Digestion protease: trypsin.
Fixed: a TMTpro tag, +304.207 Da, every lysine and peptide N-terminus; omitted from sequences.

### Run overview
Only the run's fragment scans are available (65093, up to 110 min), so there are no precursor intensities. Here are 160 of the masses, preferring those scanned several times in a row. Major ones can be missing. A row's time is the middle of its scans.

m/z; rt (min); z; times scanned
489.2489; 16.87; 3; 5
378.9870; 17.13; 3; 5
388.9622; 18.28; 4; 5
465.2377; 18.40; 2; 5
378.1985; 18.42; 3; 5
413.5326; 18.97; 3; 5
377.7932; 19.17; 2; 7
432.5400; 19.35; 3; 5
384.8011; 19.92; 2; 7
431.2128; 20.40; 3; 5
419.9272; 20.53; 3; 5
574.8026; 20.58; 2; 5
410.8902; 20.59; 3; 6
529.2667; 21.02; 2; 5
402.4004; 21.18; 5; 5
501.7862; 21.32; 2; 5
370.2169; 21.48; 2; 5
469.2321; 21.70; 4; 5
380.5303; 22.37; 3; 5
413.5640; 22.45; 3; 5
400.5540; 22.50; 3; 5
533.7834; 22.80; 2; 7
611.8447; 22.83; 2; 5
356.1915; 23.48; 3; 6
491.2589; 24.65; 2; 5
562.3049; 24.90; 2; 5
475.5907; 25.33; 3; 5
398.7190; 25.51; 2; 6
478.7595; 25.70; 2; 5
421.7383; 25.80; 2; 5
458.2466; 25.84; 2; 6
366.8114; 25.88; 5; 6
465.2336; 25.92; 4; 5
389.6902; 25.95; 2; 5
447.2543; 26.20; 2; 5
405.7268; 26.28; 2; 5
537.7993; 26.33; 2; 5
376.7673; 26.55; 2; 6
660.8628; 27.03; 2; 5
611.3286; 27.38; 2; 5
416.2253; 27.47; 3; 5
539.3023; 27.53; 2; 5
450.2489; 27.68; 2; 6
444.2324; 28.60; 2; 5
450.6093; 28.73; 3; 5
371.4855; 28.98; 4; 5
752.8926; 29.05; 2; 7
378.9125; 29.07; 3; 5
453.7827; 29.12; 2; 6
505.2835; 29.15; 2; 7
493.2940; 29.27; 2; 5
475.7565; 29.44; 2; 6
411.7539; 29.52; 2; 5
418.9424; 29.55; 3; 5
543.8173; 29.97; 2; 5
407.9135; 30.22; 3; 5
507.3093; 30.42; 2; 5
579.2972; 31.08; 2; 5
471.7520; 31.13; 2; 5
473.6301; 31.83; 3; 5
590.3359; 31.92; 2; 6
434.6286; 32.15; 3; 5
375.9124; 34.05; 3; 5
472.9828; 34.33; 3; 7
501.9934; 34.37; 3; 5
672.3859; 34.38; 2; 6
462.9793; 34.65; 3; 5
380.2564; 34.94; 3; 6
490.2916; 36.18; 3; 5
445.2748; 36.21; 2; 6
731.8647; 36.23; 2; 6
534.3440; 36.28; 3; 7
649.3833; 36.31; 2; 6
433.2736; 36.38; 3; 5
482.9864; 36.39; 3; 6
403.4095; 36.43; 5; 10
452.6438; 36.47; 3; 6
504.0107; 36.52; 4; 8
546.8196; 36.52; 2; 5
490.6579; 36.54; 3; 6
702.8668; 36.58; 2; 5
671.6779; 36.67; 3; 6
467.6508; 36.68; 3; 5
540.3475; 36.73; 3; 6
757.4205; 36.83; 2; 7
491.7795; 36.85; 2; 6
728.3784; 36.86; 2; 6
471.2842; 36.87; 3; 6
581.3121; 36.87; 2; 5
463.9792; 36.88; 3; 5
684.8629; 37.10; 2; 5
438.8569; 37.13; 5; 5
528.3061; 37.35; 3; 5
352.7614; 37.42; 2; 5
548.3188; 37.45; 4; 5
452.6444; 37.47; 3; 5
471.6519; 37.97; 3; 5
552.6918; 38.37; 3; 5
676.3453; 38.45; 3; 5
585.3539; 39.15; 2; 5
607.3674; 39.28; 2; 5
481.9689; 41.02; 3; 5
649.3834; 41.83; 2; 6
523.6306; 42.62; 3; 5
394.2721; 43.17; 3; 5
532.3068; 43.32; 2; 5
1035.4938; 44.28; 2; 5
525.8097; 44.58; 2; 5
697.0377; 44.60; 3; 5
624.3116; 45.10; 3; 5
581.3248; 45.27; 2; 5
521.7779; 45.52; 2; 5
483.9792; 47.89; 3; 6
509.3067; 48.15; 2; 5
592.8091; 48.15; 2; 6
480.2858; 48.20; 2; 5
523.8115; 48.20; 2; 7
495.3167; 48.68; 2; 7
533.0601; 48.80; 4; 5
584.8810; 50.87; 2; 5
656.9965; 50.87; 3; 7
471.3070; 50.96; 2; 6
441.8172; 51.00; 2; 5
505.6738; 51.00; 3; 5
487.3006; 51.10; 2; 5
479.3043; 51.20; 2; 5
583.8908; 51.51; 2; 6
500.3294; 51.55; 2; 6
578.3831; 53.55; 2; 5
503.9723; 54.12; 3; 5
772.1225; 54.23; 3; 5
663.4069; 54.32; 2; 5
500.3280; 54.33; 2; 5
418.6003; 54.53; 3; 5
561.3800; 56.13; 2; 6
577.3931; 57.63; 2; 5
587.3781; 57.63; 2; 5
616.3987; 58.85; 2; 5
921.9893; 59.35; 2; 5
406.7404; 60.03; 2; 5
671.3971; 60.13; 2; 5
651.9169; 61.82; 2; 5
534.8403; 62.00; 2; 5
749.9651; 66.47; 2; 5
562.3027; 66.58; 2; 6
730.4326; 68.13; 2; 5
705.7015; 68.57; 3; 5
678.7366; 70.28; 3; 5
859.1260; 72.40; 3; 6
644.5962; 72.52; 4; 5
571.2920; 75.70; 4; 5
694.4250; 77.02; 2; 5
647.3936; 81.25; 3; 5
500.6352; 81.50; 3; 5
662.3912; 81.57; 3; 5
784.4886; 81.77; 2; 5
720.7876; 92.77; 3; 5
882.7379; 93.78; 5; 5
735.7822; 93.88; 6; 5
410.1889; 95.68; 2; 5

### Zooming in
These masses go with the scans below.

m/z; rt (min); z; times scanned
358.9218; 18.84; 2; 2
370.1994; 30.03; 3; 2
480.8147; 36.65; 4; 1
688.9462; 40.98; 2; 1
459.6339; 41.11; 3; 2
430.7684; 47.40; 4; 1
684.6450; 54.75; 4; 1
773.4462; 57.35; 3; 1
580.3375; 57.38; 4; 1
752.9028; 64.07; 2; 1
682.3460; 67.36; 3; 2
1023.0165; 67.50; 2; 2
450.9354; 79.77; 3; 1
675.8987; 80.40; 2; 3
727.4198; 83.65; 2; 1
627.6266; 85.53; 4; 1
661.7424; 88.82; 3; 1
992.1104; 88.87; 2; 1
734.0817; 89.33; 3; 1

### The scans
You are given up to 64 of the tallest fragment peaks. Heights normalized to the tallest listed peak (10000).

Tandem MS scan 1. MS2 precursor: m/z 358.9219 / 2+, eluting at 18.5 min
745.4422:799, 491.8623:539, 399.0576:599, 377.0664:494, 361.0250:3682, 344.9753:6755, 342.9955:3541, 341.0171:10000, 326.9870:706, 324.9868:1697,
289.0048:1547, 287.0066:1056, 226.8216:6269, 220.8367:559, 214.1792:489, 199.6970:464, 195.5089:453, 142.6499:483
Annotated peaks: nothing assigned
Peptide call: no confident match

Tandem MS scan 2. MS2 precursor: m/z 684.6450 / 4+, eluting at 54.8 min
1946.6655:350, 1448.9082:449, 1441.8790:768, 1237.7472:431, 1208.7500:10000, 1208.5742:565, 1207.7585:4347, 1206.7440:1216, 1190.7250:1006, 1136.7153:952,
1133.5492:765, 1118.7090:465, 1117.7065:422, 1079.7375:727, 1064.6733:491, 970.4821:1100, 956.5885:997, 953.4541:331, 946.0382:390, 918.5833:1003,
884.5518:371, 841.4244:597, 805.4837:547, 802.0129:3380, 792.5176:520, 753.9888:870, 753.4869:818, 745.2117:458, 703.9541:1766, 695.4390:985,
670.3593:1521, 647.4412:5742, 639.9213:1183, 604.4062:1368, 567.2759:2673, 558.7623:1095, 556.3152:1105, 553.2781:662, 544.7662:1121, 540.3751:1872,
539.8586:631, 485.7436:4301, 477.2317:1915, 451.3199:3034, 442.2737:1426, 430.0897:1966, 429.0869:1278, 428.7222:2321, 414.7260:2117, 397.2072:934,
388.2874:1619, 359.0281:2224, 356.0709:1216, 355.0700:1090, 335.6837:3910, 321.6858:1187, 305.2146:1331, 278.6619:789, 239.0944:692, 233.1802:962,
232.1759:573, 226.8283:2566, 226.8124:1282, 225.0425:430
Annotated peaks: 451.3199 y1, 647.4412 y3, 1079.7375 y4, 540.3751 y4^2+, 604.4062 y5^2+, 639.9213 y6^2+, 703.9541 y7^2+, 753.4869 y8^2+, 802.0129 y9^2+, 442.2737 b1, 556.3152 b2, 278.6619 b2^2+, 670.3593 b3, 335.6837 b3^2+, 428.7222 b4^2+, 970.4821 b5, 485.7436 b5^2+, 1133.5492 b6, 567.2759 b6^2+, 695.4390 y7-17^2+, 953.4541 b5-17, 477.2317 b5-17^2+, 558.7623 b6-17^2+, 956.5885 int. PVQAQK, 305.2146 tag ion, 753.9888 y8^2+ M+1
Peptide call: HNNWNYPVQAQKPVK
Certainty: 99%

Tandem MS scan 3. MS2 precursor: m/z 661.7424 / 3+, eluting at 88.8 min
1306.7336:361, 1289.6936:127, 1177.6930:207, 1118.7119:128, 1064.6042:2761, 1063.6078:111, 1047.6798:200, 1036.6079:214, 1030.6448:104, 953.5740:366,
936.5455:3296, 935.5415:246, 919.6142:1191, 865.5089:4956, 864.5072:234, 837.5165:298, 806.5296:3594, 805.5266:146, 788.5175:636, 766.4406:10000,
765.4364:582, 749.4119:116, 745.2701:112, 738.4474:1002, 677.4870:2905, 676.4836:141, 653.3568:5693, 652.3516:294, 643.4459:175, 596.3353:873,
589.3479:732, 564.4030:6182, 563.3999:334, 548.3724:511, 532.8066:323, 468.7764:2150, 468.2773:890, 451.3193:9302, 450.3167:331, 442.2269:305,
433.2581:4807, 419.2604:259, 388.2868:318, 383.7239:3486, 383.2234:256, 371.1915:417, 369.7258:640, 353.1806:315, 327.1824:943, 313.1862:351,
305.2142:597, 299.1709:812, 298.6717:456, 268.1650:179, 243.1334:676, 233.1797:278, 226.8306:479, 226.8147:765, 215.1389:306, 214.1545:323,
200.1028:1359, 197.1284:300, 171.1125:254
Annotated peaks: 451.3193 y1, 564.4030 y2, 677.4870 y3, 806.5296 y4, 919.6142 y5, 1047.6798 y6, 1118.7119 y7, 468.2773 b1, 596.3353 b2, 653.3568 b3, 766.4406 b4, 865.5089 b5, 936.5455 b6, 1064.6042 b7, 1177.6930 b8, 1306.7336 b9, 788.5175 y4-18, 1030.6448 y6-17, 749.4119 b4-17, 1289.6936 b9-17, 738.4474 a4, 837.5165 a5, 1036.6079 a7, 171.1125 int. GL, 200.1028 int. AQ, 215.1389 int. IE-28, 243.1334 int. IE, 299.1709 int. QGL, 313.1862 int. AQI, 353.1806 int. QIE-18, 371.1915 int. QIE, 442.2269 int. AQIE, 305.2142 tag ion
Peptide call: YQGLVAQIELLK
Certainty: 99%

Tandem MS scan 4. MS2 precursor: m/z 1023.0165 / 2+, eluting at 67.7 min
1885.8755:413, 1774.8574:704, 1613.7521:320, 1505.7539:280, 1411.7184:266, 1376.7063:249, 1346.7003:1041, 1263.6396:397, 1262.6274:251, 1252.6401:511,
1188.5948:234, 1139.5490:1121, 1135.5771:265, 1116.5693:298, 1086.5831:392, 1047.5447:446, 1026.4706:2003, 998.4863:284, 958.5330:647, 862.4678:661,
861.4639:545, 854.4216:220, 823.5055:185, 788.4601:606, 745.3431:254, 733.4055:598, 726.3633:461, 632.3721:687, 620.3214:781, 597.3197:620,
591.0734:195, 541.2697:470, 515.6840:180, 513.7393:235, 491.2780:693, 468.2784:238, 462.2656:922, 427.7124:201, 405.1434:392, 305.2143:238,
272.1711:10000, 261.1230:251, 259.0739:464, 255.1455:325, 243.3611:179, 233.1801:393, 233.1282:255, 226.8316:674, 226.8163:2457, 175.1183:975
Annotated peaks: 175.1183 y1, 272.1711 y2, 541.2697 y5, 998.4863 y10, 491.2780 b2, 620.3214 b3, 733.4055 b4, 861.4639 b5, 1047.5447 b6, 1262.6274 b9, 255.1455 y2-17, 1116.5693 b7-18, 1188.5948 b8-17, 305.2143 tag ion
Peptide call: ADQ(deam)IQWSAGIEPGDPR
Certainty: 99%

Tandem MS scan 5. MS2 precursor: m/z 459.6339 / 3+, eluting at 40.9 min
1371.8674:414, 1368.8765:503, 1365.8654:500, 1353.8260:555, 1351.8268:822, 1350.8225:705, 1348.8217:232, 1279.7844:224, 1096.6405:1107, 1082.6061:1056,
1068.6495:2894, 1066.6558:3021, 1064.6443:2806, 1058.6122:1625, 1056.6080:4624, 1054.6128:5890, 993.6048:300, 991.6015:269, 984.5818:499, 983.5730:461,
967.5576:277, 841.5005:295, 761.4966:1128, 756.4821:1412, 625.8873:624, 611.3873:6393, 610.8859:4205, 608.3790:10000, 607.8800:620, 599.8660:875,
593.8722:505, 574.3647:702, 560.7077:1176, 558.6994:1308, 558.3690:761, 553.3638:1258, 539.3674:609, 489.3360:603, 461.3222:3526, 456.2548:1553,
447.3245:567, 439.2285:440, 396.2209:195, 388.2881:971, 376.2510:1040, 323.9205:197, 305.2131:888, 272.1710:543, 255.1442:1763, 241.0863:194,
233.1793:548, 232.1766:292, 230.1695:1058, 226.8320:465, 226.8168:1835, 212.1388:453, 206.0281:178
Annotated peaks: 272.1710 y2, 456.2548 y4, 376.2510 b1, 489.3360 b2, 461.3222 b3^2+, 553.3638 b5^2+, 255.1442 y2-17, 439.2285 y4-17, 305.2131 tag ion
Peptide call: ALKPSPR
Certainty: 90%

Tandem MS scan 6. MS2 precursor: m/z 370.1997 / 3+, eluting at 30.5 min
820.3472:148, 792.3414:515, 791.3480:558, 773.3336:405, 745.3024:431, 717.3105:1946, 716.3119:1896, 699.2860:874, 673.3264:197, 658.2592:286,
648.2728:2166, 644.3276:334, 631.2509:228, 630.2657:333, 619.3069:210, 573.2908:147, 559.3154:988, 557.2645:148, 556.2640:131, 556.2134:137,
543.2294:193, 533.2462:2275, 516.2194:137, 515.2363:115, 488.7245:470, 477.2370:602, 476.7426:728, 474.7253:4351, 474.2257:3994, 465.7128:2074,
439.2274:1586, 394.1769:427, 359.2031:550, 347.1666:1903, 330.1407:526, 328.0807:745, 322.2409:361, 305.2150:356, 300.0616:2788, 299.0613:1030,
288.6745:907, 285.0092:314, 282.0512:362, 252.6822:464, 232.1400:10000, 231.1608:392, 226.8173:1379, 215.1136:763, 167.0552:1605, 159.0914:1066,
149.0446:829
Annotated peaks: nothing assigned
Peptide call: unassigned

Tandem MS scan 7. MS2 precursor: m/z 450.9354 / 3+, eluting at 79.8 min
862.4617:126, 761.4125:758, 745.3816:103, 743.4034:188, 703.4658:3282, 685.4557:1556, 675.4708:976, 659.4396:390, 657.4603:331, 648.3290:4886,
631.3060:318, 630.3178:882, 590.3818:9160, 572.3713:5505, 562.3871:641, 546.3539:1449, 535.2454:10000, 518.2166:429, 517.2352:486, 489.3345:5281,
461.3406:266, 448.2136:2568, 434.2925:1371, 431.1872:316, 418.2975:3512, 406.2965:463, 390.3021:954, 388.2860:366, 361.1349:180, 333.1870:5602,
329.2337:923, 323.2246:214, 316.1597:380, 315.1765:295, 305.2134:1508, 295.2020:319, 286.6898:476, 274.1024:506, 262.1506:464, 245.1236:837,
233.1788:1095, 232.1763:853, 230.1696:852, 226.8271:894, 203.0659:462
Annotated peaks: 262.1506 y2, 333.1870 y3, 448.2136 y4, 535.2454 y5, 648.3290 y6, 761.4125 y7, 862.4617 y8, 418.2975 b1, 489.3345 b2, 590.3818 b3, 703.4658 b4, 245.1236 y2-17, 315.1765 y3-18, 316.1597 y3-17, 431.1872 y4-17, 517.2352 y5-18, 518.2166 y5-17, 630.3178 y6-18, 631.3060 y6-17, 743.4034 y7-18, 572.3713 b3-18, 685.4557 b4-18, 390.3021 a1, 461.3406 a2, 562.3871 a3, 675.4708 a4, 203.0659 int. SD, 274.1024 int. SDA, 361.1349 int. SDAS, 305.2134 tag ion
Peptide call: LATLLSDASR
Certainty: 99%

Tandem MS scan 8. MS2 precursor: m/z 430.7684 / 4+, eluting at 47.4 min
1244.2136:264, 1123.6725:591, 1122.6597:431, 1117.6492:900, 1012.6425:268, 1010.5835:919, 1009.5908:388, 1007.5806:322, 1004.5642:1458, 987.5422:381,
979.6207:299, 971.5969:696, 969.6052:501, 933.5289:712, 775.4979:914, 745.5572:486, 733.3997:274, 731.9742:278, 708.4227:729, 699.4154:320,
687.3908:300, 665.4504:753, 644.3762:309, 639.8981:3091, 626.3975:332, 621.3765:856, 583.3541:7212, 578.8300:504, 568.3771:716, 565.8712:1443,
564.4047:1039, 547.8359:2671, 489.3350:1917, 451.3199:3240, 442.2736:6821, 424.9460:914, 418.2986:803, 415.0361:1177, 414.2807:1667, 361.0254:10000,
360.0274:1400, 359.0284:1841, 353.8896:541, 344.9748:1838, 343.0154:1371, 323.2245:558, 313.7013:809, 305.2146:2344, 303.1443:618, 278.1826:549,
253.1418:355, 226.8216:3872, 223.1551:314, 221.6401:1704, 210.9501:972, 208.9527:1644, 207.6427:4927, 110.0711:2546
Annotated peaks: 451.3199 y1, 564.4047 y2, 775.4979 y4, 547.8359 y6^2+, 583.3541 y7^2+, 639.8981 y8^2+, 442.2736 b1, 221.6401 b1^2+, 278.1826 b2^2+, 626.3975 b3, 313.7013 b3^2+, 578.8300 b7^2+, 414.2807 a1, 110.0711 immonium H, 305.2146 tag ion
Peptide call: HLAYRPNLK
Certainty: 99%

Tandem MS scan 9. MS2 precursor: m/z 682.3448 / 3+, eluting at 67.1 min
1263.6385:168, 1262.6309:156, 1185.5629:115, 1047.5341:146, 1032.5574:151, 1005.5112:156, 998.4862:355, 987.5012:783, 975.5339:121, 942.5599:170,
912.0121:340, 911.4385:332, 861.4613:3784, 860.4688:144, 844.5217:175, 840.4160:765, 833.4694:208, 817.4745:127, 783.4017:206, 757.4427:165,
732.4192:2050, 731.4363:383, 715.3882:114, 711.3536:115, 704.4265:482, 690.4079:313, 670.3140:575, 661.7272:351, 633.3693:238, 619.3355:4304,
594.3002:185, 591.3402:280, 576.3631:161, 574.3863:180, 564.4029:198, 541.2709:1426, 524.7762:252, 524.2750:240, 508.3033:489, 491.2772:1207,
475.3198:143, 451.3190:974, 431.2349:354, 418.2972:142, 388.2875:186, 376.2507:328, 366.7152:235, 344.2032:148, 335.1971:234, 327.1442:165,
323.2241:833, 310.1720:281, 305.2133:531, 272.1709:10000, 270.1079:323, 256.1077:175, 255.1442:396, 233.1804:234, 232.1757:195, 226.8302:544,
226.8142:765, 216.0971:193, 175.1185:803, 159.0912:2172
The same neutral mass as scan 4, at another charge. A modification may sit on another residue here, which would move the fragments between the two sites. Recurring here: scan 4's b2, b5, b6, b9, y1, y2, y5 and y10.
Annotated peaks: 175.1185 y1, 272.1709 y2, 541.2709 y5, 670.3140 y6, 783.4017 y7, 840.4160 y8, 998.4862 y10, 376.2507 b1, 491.2772 b2, 619.3355 b3, 732.4192 b4, 861.4613 b5, 1047.5341 b6, 1262.6309 b9, 255.1442 y2-17, 327.1442 y6-17^2+, 715.3882 b4-17, 591.3402 a3, 704.4265 a4, 833.4694 a5, 216.0971 int. SAG, 270.1079 int. PGD, 159.0912 immonium W, 305.2133 tag ion, 1263.6385 b9 M+1
Peptide call: ADQIQ(deam)WSAGIEPGDPR
Certainty: 99%

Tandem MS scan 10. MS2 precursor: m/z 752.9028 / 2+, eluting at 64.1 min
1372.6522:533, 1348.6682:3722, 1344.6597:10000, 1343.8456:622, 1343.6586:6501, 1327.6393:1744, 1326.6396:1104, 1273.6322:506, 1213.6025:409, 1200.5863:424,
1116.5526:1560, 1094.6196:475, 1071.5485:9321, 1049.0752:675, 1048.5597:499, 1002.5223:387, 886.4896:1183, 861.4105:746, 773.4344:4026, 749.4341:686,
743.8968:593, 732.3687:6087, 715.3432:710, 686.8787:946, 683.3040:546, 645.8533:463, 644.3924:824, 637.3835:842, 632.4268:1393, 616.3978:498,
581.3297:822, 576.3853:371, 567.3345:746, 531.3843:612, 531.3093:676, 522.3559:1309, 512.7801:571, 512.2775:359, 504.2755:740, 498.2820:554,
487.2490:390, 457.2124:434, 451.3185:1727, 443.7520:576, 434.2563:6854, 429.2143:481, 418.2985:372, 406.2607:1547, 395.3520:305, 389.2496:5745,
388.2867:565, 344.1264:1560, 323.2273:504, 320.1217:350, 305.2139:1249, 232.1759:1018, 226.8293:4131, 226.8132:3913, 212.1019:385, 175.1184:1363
Annotated peaks: 175.1184 y1, 389.2496 y3, 504.2755 y4, 732.3687 y6, 861.4105 y7, 1071.5485 y9, 434.2563 b1, 531.3093 b2, 644.3924 b3, 773.4344 b4, 1116.5526 b7, 487.2490 y4-17, 715.3432 y6-17, 406.2607 a1, 616.3978 a3, 743.8968 precursor-18^2+, 344.1264 int. PMD, 457.2124 int. PMDI, 683.3040 int. PLEPMD, 305.2139 tag ion
Peptide call: Q(deam)PLEPMDITR
Certainty: 99%

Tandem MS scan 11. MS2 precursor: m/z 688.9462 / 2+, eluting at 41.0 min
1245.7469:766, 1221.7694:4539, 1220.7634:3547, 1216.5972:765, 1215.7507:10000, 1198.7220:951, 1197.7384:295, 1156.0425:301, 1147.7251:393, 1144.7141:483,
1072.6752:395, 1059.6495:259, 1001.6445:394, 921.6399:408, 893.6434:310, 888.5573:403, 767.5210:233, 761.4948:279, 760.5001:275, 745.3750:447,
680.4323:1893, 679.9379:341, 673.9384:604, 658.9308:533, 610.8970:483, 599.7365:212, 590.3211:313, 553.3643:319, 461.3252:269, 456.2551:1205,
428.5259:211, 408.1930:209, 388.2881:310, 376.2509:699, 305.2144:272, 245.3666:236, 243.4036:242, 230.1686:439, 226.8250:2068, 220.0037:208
Same neutral mass as scan 5, at another charge and at about the same time. Shared peaks include scan 5's b1, b5^2+ and y4.
Annotated peaks: 456.2551 y4, 888.5573 y5, 1001.6445 y6, 376.2509 b1, 921.6399 b3, 553.3643 b5^2+, 893.6434 a3, 679.9379 precursor-18^2+, 680.4323 precursor-17^2+, 305.2144 tag ion
Peptide call: ALKPSPR
Certainty: 98%

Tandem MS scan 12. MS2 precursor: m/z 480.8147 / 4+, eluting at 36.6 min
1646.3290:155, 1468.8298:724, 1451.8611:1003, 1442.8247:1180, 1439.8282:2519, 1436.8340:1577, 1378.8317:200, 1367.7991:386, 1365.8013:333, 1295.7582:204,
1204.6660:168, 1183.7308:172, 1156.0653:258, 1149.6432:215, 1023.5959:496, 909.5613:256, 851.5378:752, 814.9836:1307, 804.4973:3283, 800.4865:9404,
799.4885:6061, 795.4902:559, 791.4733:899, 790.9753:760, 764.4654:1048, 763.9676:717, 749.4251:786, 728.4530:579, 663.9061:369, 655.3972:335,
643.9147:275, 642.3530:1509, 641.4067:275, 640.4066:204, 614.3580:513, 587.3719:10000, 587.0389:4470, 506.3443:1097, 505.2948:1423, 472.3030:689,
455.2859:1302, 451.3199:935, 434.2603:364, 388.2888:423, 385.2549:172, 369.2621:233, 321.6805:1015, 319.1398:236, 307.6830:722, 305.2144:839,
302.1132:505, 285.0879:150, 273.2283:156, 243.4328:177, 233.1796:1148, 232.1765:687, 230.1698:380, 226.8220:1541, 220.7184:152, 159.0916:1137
Annotated peaks: 451.3199 y1, 506.3443 y4^2+, 1183.7308 y6, 369.2621 b1^2+, 909.5613 b3, 455.2859 b3^2+, 305.2144 tag ion
Peptide call: KGDAGKK
Certainty: 85%
Close rivals: none of these [15%]

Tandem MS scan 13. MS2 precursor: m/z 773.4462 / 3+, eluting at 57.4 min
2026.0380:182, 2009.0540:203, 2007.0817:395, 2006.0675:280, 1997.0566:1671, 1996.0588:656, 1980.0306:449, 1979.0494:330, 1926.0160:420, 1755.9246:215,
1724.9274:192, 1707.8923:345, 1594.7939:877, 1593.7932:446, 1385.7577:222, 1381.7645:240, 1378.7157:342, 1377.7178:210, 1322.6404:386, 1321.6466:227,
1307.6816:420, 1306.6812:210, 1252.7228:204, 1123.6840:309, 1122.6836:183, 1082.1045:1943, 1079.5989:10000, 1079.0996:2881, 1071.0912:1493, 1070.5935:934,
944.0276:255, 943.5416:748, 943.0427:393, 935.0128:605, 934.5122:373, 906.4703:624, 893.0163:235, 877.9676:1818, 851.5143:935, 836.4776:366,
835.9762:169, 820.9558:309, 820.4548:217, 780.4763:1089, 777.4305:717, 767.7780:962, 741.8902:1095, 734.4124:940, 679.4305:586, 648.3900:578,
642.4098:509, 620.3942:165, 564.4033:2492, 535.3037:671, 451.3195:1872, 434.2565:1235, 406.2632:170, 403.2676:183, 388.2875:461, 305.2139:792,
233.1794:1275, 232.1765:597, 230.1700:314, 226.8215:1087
Annotated peaks: 451.3195 y1, 564.4033 y2, 679.4305 y3, 780.4763 y4, 851.5143 y5, 642.4098 y6^2+, 835.9762 y9^2+, 943.0427 y11^2+, 434.2565 b1, 535.3037 b2, 648.3900 b3, 777.4305 b4, 906.4703 b5, 734.4124 b7^2+, 820.4548 b9^2+, 877.9676 b10^2+, 934.5122 b11^2+, 406.2632 a1, 620.3942 a3, 767.7780 precursor-17^3+, 305.2139 tag ion, 820.9558 b9^2+ M+1, 935.0128 b11^2+ M+1, 943.5416 y11^2+ M+1
Peptide call: ETLEEEKATDIK
Certainty: 99%

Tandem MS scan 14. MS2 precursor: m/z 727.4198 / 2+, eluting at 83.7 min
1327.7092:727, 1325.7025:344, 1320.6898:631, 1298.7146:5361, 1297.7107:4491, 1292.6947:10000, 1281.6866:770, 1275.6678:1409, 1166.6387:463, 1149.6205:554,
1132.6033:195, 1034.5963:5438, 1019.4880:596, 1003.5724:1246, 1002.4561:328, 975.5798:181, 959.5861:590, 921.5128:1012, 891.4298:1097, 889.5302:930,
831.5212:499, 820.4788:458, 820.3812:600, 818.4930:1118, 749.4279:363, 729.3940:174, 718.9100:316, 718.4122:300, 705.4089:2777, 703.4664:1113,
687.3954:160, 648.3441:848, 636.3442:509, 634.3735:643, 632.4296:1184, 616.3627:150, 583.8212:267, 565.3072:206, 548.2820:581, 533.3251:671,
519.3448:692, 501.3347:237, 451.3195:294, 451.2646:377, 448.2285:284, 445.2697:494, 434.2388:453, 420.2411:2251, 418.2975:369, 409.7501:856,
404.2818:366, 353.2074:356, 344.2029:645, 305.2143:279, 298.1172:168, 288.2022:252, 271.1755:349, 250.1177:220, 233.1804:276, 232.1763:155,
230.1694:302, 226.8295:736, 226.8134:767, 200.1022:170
Annotated peaks: 288.2022 y2, 451.2646 y3, 565.3072 y4, 636.3442 y5, 749.4279 y6, 921.5128 y8, 1034.5963 y9, 420.2411 b1, 533.3251 b2, 634.3735 b3, 705.4089 b4, 818.4930 b5, 889.5302 b6, 1003.5724 b7, 1166.6387 b8, 271.1755 y2-17, 434.2388 y3-17, 548.2820 y4-17, 616.3627 b3-18, 687.3954 b4-18, 975.5798 a7, 718.4122 precursor-18^2+, 718.9100 precursor-17^2+, 305.2143 tag ion
Peptide call: DITALANYLR
Certainty: 99%

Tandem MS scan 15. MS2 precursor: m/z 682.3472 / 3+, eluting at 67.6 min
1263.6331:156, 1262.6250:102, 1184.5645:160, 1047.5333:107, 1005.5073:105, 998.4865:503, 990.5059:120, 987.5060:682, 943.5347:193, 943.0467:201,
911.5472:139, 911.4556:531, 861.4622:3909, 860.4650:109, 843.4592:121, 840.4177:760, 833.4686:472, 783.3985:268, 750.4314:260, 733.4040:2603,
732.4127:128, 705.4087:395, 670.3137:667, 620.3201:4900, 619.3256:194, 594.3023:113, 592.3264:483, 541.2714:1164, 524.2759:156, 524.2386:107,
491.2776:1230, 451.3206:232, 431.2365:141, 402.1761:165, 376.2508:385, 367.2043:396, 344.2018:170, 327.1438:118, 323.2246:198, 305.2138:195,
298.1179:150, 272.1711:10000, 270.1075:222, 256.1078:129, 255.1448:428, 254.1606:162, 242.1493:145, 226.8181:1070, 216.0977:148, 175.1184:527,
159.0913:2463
The same neutral mass as scan 4, in a different charge state and at about the same time. The peaks in common include that scan's b4, b5, b6, b9, y1, y2, y5 and y10.
Annotated peaks: 175.1184 y1, 272.1711 y2, 541.2714 y5, 670.3137 y6, 783.3985 y7, 840.4177 y8, 911.4556 y9, 998.4865 y10, 1184.5645 y11, 376.2508 b1, 491.2776 b2, 620.3201 b3, 733.4040 b4, 861.4622 b5, 1047.5333 b6, 1262.6250 b9, 254.1606 y2-18, 255.1448 y2-17, 327.1438 y6-17^2+, 592.3264 a3, 705.4087 a4, 833.4686 a5, 216.0977 int. SAG, 242.1493 int. IQ, 270.1075 int. PGD, 402.1761 int. QWS, 159.0913 immonium W, 305.2138 tag ion, 1263.6331 b9 M+1
Peptide call: ADQ(deam)IQWSAGIEPGDPR
Certainty: 99%

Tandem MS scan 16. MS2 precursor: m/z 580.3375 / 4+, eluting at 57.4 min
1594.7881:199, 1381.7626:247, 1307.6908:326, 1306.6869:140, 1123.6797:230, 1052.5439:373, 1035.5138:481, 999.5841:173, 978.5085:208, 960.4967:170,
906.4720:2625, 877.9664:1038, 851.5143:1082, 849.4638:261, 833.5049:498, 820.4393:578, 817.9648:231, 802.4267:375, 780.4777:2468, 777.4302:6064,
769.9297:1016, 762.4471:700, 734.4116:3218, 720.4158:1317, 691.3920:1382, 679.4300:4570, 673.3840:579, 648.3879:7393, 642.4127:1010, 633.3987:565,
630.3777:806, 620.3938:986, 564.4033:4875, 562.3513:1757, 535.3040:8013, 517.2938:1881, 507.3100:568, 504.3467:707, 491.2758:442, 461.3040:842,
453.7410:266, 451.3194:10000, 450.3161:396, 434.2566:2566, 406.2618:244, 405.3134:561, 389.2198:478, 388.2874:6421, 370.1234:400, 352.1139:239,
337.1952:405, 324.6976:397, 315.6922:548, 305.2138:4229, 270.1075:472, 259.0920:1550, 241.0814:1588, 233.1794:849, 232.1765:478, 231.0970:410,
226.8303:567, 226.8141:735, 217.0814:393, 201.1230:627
Same neutral mass as scan 13, in a different charge state and at about the same time. Shared peaks include that scan's b7^2+, b10^2+, y1, y2, y3, y4, y5 and y6^2+.
Annotated peaks: 451.3194 y1, 564.4033 y2, 679.4300 y3, 780.4777 y4, 851.5143 y5, 642.4127 y6^2+, 434.2566 b1, 535.3040 b2, 648.3879 b3, 777.4302 b4, 906.4720 b5, 1035.5138 b6, 734.4116 b7^2+, 769.9297 b8^2+, 877.9664 b10^2+, 833.5049 y5-18, 762.4471 y8-18^2+, 517.2938 b2-18, 630.3777 b3-18, 406.2618 a1, 507.3100 a2, 620.3938 a3, 217.0814 int. TD, 231.0970 int. EE-28, 241.0814 int. EE-18, 259.0920 int. EE, 504.3467 int. KA, 562.3513 int. EK, 673.3840 int. EEK-18, 691.3920 int. EEK, 720.4158 int. KATD, 820.4393 int. EEEK, 305.2138 tag ion
Peptide call: ETLEEEKATDIK
Certainty: 99%

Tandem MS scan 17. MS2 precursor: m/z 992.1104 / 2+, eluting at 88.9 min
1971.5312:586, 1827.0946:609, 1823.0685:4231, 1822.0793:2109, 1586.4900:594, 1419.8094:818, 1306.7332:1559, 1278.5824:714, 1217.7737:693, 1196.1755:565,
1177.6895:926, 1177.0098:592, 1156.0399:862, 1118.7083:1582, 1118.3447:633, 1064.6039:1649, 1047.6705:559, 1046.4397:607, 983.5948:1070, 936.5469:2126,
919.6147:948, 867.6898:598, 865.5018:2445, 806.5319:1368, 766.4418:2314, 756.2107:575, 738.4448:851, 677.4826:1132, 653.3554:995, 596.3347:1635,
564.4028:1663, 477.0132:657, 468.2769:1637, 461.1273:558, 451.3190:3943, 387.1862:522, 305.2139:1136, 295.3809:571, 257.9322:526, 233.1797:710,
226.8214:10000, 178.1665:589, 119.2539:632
Same neutral mass as scan 3, in a different charge state and at about the same time. Recurring here: that scan's b9, y1, y2, y3, y4, y5, y6 and y7.
Annotated peaks: 451.3190 y1, 564.4028 y2, 677.4826 y3, 806.5319 y4, 919.6147 y5, 1047.6705 y6, 1118.7083 y7, 1217.7737 y8, 468.2769 b1, 596.3347 b2, 653.3554 b3, 766.4418 b4, 865.5018 b5, 936.5469 b6, 1064.6039 b7, 1177.6895 b8, 1306.7332 b9, 1419.8094 b10, 738.4448 a4, 983.5948 precursor-17^2+, 305.2139 tag ion
Peptide call: YQGLVAQIELLK
Certainty: 99%

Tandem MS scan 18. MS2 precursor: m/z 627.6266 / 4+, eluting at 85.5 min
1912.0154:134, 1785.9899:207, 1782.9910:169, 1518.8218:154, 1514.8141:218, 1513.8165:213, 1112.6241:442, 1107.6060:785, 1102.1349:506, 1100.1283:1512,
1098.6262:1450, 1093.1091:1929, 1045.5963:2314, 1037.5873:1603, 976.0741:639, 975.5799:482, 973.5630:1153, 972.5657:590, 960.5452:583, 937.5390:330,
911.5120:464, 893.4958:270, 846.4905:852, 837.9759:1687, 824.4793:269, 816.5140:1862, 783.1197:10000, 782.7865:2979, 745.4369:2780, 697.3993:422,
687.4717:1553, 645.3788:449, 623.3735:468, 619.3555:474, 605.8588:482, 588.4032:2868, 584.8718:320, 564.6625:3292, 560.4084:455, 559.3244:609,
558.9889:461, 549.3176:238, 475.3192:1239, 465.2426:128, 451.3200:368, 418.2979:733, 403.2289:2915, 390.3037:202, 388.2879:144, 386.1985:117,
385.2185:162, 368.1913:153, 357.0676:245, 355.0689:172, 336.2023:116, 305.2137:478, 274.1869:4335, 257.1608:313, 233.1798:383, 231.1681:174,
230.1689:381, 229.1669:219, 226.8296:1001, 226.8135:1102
Annotated peaks: 274.1869 y2, 403.2289 y3, 549.3176 y6^2+, 605.8588 y7^2+, 846.4905 y11^2+, 564.6625 y11^3+, 960.5452 y13^2+, 1045.5963 y15^2+, 697.3993 y15^3+, 418.2979 b1, 475.3192 b2, 588.4032 b3, 687.4717 b4, 816.5140 b5, 584.8718 b8^2+, 745.4369 b14^3+, 257.1608 y2-17, 385.2185 y3-18, 386.1985 y3-17, 837.9759 y11-17^2+, 390.3037 a1, 560.4084 a3, 623.3735 precursor-17^4+, 305.2137 tag ion
Peptide call: LGLVEPVRELFKDEVR
Certainty: 99%

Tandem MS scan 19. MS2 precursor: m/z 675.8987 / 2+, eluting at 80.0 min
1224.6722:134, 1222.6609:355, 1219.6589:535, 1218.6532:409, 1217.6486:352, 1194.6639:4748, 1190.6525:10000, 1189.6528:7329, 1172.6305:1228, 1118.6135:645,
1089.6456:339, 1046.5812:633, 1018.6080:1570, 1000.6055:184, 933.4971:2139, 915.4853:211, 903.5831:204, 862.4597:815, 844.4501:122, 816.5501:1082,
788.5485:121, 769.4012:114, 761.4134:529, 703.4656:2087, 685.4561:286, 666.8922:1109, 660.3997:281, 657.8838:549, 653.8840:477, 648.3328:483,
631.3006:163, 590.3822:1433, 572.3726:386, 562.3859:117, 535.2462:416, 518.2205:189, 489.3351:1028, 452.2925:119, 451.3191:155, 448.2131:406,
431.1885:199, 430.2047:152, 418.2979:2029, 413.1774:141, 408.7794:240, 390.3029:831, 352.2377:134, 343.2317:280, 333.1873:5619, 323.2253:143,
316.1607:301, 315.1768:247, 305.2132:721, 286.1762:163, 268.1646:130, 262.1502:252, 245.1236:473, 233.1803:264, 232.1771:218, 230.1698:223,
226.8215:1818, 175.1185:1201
Same neutral mass as scan 7, at another charge and at about the same time. Recurring here: scan 7's b4, y2, y3, y4, y5, y6, y7 and y8.
Annotated peaks: 175.1185 y1, 262.1502 y2, 333.1873 y3, 448.2131 y4, 535.2462 y5, 648.3328 y6, 761.4134 y7, 862.4597 y8, 933.4971 y9, 418.2979 b1, 489.3351 b2, 590.3822 b3, 703.4656 b4, 816.5501 b5, 903.5831 b6, 1018.6080 b7, 1089.6456 b8, 245.1236 y2-17, 315.1768 y3-18, 316.1607 y3-17, 430.2047 y4-18, 431.1885 y4-17, 518.2205 y5-17, 631.3006 y6-17, 844.4501 y8-18, 915.4853 y9-18, 572.3726 b3-18, 685.4561 b4-18, 1000.6055 b7-18, 390.3029 a1, 562.3859 a3, 666.8922 precursor-18^2+, 268.1646 int. ATL-18, 286.1762 int. ATL, 305.2132 tag ion
Peptide call: LATLLSDASR
Certainty: 99%

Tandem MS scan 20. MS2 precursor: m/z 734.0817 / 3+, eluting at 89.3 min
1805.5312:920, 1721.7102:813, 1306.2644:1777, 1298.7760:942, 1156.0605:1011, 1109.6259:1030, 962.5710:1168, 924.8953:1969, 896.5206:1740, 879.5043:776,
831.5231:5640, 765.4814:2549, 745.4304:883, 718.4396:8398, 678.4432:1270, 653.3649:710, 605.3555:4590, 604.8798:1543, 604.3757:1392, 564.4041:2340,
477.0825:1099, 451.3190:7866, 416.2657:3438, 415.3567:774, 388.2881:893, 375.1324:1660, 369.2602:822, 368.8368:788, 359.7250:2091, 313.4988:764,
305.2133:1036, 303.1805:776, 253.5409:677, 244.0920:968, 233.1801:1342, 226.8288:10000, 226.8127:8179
Annotated peaks: 451.3190 y1, 564.4041 y2, 678.4432 y3, 765.4814 y4, 896.5206 y5, 1109.6259 y7, 605.3555 b4, 718.4396 b5, 831.5231 b6, 962.5710 b7, 244.0920 int. EN, 375.1324 int. MEN, 305.2133 tag ion
Peptide call: GGSVLIMENVMSNLK
Certainty: 99%

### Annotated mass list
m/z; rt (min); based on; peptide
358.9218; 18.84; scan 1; unknown
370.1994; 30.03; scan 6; unknown
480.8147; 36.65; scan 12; KGDAGKK
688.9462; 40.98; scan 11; ALKPSPR
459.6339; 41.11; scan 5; ALKPSPR
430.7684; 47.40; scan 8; HLAYRPNLK
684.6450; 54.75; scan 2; HNNWNYPVQAQKPVK
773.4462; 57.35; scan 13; ETLEEEKATDIK
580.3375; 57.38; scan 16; ETLEEEKATDIK
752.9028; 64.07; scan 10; Q(deam)PLEPMDITR
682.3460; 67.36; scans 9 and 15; ADQIQ(deam)WSAGIEPGDPR
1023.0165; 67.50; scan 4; ADQ(deam)IQWSAGIEPGDPR
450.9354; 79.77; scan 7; LATLLSDASR
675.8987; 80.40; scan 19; LATLLSDASR
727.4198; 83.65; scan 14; DITALANYLR
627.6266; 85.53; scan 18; LGLVEPVRELFKDEVR
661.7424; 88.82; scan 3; YQGLVAQIELLK
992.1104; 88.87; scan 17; YQGLVAQIELLK
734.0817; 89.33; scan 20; GGSVLIMENVMSNLK